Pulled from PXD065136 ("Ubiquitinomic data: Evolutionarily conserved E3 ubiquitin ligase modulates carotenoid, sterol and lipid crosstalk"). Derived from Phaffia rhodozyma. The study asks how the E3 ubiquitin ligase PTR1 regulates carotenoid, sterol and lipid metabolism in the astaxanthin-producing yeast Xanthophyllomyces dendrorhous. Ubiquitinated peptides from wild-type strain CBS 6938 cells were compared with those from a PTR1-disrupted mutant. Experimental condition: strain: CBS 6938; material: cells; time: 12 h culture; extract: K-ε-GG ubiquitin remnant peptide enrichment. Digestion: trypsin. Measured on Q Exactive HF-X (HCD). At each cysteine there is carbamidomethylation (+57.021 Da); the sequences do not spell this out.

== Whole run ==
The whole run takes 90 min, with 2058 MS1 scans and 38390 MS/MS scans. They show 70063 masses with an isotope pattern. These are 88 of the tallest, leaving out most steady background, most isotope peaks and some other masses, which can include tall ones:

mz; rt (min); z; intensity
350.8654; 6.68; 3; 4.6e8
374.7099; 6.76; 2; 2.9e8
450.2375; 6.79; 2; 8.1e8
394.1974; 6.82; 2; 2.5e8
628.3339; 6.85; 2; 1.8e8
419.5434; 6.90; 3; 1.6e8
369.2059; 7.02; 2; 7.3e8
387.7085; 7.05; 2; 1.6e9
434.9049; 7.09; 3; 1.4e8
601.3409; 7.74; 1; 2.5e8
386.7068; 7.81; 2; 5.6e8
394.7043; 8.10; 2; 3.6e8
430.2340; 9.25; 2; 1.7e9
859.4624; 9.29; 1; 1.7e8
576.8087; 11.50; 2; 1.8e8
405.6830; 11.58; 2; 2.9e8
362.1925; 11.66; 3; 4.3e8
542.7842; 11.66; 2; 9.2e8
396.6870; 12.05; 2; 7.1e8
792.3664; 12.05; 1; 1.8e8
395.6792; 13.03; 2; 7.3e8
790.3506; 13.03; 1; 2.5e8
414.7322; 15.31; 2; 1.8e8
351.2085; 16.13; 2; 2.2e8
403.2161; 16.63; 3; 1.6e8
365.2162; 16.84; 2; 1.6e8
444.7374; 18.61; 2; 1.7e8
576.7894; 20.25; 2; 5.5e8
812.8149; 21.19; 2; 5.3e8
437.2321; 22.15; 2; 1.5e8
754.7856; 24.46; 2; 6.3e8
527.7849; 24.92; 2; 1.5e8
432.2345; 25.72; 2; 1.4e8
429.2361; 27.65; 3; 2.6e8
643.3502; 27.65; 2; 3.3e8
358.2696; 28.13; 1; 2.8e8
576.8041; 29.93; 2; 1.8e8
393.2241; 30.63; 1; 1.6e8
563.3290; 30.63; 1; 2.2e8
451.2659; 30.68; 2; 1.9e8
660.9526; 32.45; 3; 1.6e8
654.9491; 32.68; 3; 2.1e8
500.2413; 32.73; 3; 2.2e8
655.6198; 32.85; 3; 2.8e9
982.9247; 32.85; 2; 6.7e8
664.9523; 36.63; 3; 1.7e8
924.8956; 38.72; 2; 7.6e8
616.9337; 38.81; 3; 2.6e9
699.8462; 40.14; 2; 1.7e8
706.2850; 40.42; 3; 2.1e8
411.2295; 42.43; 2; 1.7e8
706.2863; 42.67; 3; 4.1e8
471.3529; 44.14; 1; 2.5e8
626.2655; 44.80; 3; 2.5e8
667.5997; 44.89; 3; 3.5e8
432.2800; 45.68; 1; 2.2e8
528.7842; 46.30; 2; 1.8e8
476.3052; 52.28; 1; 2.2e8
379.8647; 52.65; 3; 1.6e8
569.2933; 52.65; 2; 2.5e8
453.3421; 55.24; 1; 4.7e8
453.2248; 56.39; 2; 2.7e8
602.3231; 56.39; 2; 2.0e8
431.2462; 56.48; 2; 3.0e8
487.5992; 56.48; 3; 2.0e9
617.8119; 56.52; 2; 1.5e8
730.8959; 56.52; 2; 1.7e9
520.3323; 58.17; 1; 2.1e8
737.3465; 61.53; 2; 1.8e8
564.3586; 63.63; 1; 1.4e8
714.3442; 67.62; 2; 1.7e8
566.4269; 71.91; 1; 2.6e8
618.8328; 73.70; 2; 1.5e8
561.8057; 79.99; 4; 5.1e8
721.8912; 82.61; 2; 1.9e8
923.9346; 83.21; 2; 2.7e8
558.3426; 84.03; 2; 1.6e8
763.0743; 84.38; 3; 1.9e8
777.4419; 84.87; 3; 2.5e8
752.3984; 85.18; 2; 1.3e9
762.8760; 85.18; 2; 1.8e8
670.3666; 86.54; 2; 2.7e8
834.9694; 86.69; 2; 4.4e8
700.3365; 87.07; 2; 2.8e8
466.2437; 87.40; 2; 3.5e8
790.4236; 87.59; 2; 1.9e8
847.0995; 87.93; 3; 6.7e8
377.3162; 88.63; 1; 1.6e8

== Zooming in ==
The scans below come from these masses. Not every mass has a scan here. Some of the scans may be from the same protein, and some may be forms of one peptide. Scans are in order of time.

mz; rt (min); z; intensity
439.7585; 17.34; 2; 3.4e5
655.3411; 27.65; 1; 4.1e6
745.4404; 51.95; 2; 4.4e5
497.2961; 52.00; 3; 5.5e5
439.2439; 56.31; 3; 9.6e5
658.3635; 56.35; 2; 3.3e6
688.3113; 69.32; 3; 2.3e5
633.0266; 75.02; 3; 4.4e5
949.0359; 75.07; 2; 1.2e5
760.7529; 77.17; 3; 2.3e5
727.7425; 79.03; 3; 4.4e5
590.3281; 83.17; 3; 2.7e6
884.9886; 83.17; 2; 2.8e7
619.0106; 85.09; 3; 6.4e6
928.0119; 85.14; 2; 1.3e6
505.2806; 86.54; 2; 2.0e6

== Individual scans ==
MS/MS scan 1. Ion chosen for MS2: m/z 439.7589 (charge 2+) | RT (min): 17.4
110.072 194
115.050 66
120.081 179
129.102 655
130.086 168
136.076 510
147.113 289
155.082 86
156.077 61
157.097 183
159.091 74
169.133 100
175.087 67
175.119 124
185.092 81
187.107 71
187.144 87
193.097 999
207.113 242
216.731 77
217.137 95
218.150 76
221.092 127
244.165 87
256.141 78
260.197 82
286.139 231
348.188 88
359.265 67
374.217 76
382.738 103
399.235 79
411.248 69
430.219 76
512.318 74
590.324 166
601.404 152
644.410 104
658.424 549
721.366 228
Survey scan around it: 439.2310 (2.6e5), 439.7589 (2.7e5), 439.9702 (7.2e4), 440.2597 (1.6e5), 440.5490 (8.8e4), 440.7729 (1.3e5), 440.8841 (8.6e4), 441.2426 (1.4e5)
Fragment assignments:
  147.113 y1
  260.197 y2
  359.265 y3
  601.404 y4
  658.424 y5
  411.248 y6(2+)
  221.092 b2
  129.102 y1-H2O
  130.086 y1-NH3
  193.097 a2
  399.235 internal-GK(gg)V
  512.318 internal-GK(gg)VL
  136.076 Imm-Y
Possible sequences:
1. GYGK(gg)VLK	0.98
Protein: a variant or close relative of 60s ribosomal protein l7 (A0A0F7SQN3, Phaffia rhodozyma)

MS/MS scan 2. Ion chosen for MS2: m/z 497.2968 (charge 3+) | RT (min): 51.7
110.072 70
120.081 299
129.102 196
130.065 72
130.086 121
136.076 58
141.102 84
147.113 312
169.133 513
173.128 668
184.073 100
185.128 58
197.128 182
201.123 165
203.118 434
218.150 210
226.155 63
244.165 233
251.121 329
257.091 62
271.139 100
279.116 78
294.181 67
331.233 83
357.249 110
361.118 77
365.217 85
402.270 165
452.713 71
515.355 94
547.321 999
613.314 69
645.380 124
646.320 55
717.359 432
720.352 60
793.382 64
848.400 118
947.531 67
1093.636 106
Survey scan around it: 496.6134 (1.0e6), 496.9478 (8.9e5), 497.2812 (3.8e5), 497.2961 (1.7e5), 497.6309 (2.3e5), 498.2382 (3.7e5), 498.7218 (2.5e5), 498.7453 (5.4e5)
Fragment assignments:
  147.113 y1
  357.249 y3
  1093.636 y10
  547.321 y10(2+)
  645.380 y12(2+)
  201.123 b2
  129.102 y1-H2O
  130.086 y1-NH3
  173.128 a2
  294.181 internal-PVP
Possible sequences:
1. SLPVPPRPSTTPIK	0.85
Protein: Protein ife-isoform a (A0A0F7SXM5, Phaffia rhodozyma)

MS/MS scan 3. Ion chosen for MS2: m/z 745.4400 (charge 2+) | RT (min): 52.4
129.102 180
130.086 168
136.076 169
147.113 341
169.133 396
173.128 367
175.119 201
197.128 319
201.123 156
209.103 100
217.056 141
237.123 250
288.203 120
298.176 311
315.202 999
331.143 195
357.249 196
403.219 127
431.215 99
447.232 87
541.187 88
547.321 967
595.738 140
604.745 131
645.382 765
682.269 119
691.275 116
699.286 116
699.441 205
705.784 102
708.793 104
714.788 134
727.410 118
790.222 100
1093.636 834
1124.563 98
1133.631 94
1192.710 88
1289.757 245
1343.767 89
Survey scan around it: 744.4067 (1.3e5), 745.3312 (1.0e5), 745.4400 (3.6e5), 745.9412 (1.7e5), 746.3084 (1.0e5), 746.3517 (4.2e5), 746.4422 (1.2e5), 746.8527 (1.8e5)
The same neutral mass as scan 2, at another charge. Recurring here: scan 2's b2, y1, y3, y10, y10(2+) and y12(2+).
Fragment assignments:
  147.113 y1
  357.249 y3
  1093.636 y10
  547.321 y10(2+)
  1192.710 y11
  1289.757 y12
  645.382 y12(2+)
  201.123 b2
  298.176 b3
  1133.631 b11
  1343.767 b13
  129.102 y1-H2O
  130.086 y1-NH3
  173.128 a2
  169.133 internal-PV-CO
  197.128 internal-PV
Possible sequences:
1. SLPVPPRPSTTPIK	0.90
Protein: Protein ife-isoform a (A0A0F7SXM5, Phaffia rhodozyma)

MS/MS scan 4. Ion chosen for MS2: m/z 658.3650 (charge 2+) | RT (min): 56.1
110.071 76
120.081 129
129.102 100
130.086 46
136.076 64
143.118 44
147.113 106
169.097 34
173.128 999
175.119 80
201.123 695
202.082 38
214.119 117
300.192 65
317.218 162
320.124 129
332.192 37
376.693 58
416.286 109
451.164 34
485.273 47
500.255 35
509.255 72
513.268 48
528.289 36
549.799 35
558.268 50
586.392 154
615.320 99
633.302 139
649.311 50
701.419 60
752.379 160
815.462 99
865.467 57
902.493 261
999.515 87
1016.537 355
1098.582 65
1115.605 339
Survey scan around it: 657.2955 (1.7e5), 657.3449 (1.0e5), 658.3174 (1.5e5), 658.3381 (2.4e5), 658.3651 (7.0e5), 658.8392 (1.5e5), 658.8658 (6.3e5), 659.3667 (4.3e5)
Fragment assignments:
  147.113 y1
  317.218 y3
  416.286 y4
  586.392 y6
  701.419 y7
  815.462 y8
  902.493 y9
  1016.537 y10
  1115.605 y11
  201.123 b2
  300.192 b3
  999.515 b10
  129.102 y1-H2O
  130.086 y1-NH3
  500.255 y10-NH3(2+)
  1098.582 y11-NH3
  549.799 y11-NH3(2+)
  173.128 a2
  202.082 internal-NS
  214.119 internal-VN
Possible sequences:
1. TVVNSNDGLVGLK	0.99
Protein: Protein ife-isoform a (A0A0F7SXM5, Phaffia rhodozyma)

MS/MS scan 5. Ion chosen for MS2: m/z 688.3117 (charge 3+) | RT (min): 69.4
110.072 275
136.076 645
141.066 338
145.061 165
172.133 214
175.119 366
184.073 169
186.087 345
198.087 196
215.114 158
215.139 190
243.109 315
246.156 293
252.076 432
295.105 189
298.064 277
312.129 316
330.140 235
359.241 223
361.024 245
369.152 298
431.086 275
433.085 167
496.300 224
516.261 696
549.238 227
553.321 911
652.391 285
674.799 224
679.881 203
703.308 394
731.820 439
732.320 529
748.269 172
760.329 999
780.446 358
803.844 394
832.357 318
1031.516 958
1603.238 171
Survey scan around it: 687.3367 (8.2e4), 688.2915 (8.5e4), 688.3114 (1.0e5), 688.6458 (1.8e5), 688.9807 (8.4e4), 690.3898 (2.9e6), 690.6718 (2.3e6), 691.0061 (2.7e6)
Fragment assignments: none made
Possible sequences: no peptide assigned

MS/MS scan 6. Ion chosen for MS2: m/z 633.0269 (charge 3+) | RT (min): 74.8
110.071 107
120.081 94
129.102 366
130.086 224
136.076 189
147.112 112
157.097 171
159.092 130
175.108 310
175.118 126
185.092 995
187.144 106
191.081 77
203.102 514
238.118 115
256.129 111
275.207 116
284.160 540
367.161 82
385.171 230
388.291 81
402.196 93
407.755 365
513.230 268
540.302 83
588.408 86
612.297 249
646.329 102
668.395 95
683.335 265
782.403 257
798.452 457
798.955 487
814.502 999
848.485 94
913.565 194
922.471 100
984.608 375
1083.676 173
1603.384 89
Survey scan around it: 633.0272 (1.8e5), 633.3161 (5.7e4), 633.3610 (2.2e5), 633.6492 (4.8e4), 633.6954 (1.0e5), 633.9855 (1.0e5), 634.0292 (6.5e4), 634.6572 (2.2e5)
Fragment assignments:
  147.112 y1
  275.207 y2
  388.291 y3
  588.408 y5
  814.502 y7
  407.755 y7(2+)
  913.565 y8
  984.608 y9
  1083.676 y10
  798.452 y15(2+)
  203.102 b2
  129.102 y1-H2O
  130.086 y1-NH3
  185.092 b2-H2O
  284.160 b3-H2O
  175.108 a2
  238.118 internal-PSA-H2O
  256.129 internal-PSA
  385.171 internal-PSAE
  513.230 internal-PSAEQ
  540.302 internal-PESLL
  612.297 internal-PSAEQV
  668.395 internal-PESLLK
  798.955 y15(2+) isotope
Possible sequences:
1. TTVPSAEQVAVPESLLKK	0.99
Protein: 60s ribosomal protein l7 (A0A0F7SQN3, Phaffia rhodozyma)

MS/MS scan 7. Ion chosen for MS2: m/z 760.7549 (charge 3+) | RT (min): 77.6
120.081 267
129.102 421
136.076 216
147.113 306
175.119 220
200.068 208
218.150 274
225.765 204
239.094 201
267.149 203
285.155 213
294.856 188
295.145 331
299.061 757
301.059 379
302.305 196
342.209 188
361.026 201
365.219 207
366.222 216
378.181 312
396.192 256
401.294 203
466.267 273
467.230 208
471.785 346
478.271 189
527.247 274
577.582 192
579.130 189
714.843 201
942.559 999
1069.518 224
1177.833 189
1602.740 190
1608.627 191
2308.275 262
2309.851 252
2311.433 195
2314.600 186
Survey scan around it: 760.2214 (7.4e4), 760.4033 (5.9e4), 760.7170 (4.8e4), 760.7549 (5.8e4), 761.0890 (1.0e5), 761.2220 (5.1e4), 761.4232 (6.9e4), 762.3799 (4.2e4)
Fragment assignments:
  147.113 y1
  942.559 y7
  471.785 y7(2+)
  1069.518 b11
  129.102 y1-H2O
Possible sequences:
1. APSTSVPTAEQVAVPETLLK(gg)K	0.35
2. APSTSVPTAEQVAVPETLLKK(gg)	0.10
The fragments leave the site open.
Protein: a variant or close relative of 60s ribosomal protein l7 (A0A0F7SQN3, Phaffia rhodozyma), if the peptide is right

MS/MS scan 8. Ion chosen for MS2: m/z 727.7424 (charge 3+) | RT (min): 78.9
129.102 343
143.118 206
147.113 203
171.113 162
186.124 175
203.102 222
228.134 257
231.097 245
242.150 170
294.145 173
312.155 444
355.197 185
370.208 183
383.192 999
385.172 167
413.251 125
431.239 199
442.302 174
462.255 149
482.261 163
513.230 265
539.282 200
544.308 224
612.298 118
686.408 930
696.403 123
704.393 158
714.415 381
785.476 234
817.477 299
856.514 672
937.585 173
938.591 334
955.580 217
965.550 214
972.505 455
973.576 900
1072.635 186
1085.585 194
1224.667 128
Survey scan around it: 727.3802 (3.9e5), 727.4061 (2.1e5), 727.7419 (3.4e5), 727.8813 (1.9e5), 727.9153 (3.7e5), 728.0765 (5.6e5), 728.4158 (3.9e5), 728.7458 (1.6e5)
Fragment assignments:
  147.113 y1
  686.408 y6
  785.476 y7
  856.514 y8
  955.580 y9
  171.113 b2
  413.251 b3
  714.415 b6
  129.102 y1-H2O
  442.302 y4-H2O
  696.403 b6-H2O
  143.118 a2
  355.197 internal-VPSA
  385.172 internal-PSAE
  513.230 internal-PSAEQ
  544.308 internal-VK(gg)TT
  612.298 internal-PSAEQV
Possible sequences:
1. AVK(gg)TTVPSAEQVAVPESLLK	0.90
Protein: 60s ribosomal protein l7 (A0A0F7SQN3, Phaffia rhodozyma)
Probably mixed in: AAVQLGWQAVHFK [z=2] - b3 242.150, b4 370.208, y3 431.239, y8 972.505, y9 1085.585

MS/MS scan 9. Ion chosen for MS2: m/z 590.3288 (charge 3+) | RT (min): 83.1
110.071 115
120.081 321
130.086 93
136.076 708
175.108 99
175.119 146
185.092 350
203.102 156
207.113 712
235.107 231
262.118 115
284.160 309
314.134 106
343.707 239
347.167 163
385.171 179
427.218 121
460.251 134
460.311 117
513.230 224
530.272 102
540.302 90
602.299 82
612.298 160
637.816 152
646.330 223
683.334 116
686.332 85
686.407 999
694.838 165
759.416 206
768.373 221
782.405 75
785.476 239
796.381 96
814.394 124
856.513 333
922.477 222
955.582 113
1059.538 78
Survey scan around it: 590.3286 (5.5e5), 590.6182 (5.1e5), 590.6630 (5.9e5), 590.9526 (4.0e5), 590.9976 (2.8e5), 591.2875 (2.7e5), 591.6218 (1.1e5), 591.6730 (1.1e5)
Relative to scan 6, this peptide measures about 128.09 Da lighter. The peaks in common include scan 6's b2. Shifted by that mass, divided by the ion's charge: scan 6's y5 to 460.311 (y4 here), y7 to 686.407 (y6 here), y7(2+) to 343.707 (y6(2+) here), y8 to 785.476 (y7 here), y9 to 856.513 (y8 here).
Fragment assignments:
  460.311 y4
  686.407 y6
  343.707 y6(2+)
  785.476 y7
  856.513 y8
  955.582 y9
  203.102 b2
  686.332 b7
  814.394 b8
  130.086 y1-NH3
  185.092 b2-H2O
  284.160 b3-H2O
  796.381 b8-H2O
  175.108 a2
  314.134 internal-PES
  385.171 internal-PSAE
  427.218 internal-PESL
  513.230 internal-PSAEQ
  540.302 internal-PESLL
  612.298 internal-PSAEQV
Possible sequences:
1. TTVPSAEQVAVPESLLK	0.90
Protein: 60s ribosomal protein l7 (A0A0F7SQN3, Phaffia rhodozyma)
Probably mixed in: AYFNAGSHYLWIGDR [z=3] - y1 175.119, b2 235.107, y3 347.167, y4 460.251, y5 646.330, y6 759.416, y7 922.477, y8 1059.538

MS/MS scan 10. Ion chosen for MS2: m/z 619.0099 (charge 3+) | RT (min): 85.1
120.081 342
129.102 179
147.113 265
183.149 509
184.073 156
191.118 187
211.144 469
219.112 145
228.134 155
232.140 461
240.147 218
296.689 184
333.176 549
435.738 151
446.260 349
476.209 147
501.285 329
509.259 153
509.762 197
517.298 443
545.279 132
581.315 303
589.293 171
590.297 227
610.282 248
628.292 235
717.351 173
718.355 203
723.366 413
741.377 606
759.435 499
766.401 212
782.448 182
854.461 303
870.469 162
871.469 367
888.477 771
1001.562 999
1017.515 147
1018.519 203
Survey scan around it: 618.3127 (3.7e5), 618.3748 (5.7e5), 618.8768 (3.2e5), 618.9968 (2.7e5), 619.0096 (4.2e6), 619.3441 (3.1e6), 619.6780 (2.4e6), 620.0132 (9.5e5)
Fragment assignments:
  147.113 y1
  333.176 y3
  446.260 y4
  517.298 y5
  759.435 y6
  888.477 y7
  1001.562 y8
  501.285 y8(2+)
  766.401 y13(2+)
  871.469 y15(2+)
  581.315 y15(3+)
  211.144 b2
  741.377 b7
  854.461 b8
  129.102 y1-H2O
  870.469 y7-H2O
  435.738 y7-H2O(2+)
  723.366 b7-H2O
  183.149 a2
  628.292 internal-PLSENS
Possible sequences:
1. IPLSENSIIEK(gg)ALGEK	0.99
Protein: a variant or close relative of 60s ribosomal protein l7 (A0A0F7SQN3, Phaffia rhodozyma)

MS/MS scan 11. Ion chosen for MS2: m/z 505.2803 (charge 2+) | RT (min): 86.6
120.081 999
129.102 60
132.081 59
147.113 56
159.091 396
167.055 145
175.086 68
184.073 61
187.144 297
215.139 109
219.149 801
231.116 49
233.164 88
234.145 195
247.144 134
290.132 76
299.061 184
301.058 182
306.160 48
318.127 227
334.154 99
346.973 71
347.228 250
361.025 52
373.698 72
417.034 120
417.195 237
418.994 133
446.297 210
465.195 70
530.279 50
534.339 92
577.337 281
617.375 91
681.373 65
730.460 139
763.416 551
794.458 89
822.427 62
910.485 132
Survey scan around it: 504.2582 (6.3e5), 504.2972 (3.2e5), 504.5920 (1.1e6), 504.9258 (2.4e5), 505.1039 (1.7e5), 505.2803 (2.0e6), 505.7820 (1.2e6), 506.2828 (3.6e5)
Fragment assignments:
  147.113 y1
  234.145 y2
  347.228 y3
  446.297 y4
  577.337 y5
  763.416 y6
  910.485 y7
  247.144 b2
  129.102 y1-H2O
  215.139 y4-NH3(2+)
  373.698 y6-NH3(2+)
  219.149 a2
  231.116 internal-MV
  290.132 internal-WM-CO
  306.160 internal-FW-CO
  318.127 internal-WM
  334.154 internal-FW
  417.195 internal-WMV
  465.195 internal-FWM
  530.279 internal-WMVL
  120.081 Imm-F
  159.091 Imm-W
Possible sequences:
1. VFWMVLSK	0.99
Protein: MutM, fpg (A0A0F7SW64, Phaffia rhodozyma)

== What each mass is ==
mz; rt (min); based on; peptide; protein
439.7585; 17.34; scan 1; GYGK(gg)VLK; a variant or close relative of 60s ribosomal protein l7 (A0A0F7SQN3)
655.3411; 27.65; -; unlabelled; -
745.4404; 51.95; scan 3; SLPVPPRPSTTPIK; Protein ife-isoform a (A0A0F7SXM5)
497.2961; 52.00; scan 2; SLPVPPRPSTTPIK; Protein ife-isoform a (A0A0F7SXM5)
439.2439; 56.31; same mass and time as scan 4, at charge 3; TVVNSNDGLVGLK; Protein ife-isoform a (A0A0F7SXM5)
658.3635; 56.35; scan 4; TVVNSNDGLVGLK; Protein ife-isoform a (A0A0F7SXM5)
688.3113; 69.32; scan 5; unlabelled; -
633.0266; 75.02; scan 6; TTVPSAEQVAVPESLLKK; 60s ribosomal protein l7 (A0A0F7SQN3)
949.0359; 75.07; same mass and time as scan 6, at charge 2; TTVPSAEQVAVPESLLKK; 60s ribosomal protein l7 (A0A0F7SQN3)
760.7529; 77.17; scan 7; APSTSVPTAEQVAVPETLLK(gg)K (only a guess); a variant or close relative of 60s ribosomal protein l7 (A0A0F7SQN3), if the peptide is right
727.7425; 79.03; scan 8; AVK(gg)TTVPSAEQVAVPESLLK; 60s ribosomal protein l7 (A0A0F7SQN3)
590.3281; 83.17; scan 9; TTVPSAEQVAVPESLLK; 60s ribosomal protein l7 (A0A0F7SQN3)
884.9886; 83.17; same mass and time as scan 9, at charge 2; TTVPSAEQVAVPESLLK; 60s ribosomal protein l7 (A0A0F7SQN3)
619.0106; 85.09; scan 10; IPLSENSIIEK(gg)ALGEK; a variant or close relative of 60s ribosomal protein l7 (A0A0F7SQN3)
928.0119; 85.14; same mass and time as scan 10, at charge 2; IPLSENSIIEK(gg)ALGEK; a variant or close relative of 60s ribosomal protein l7 (A0A0F7SQN3)
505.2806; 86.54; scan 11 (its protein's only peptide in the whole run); VFWMVLSK; MutM, fpg (A0A0F7SW64) (rests on one peptide)

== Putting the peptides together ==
- Scans 1, 6, 8, 9 and 10: 5 peptides of 60s ribosomal protein l7 (A0A0F7SQN3, Phaffia rhodozyma) or of its close relatives. Scan 7 may belong here too.
- Scans 2, 3 and 4: 2 peptides of Protein ife-isoform a (A0A0F7SXM5, Phaffia rhodozyma). These scans cover residues 36-49 and 362-374 of its 494 residues.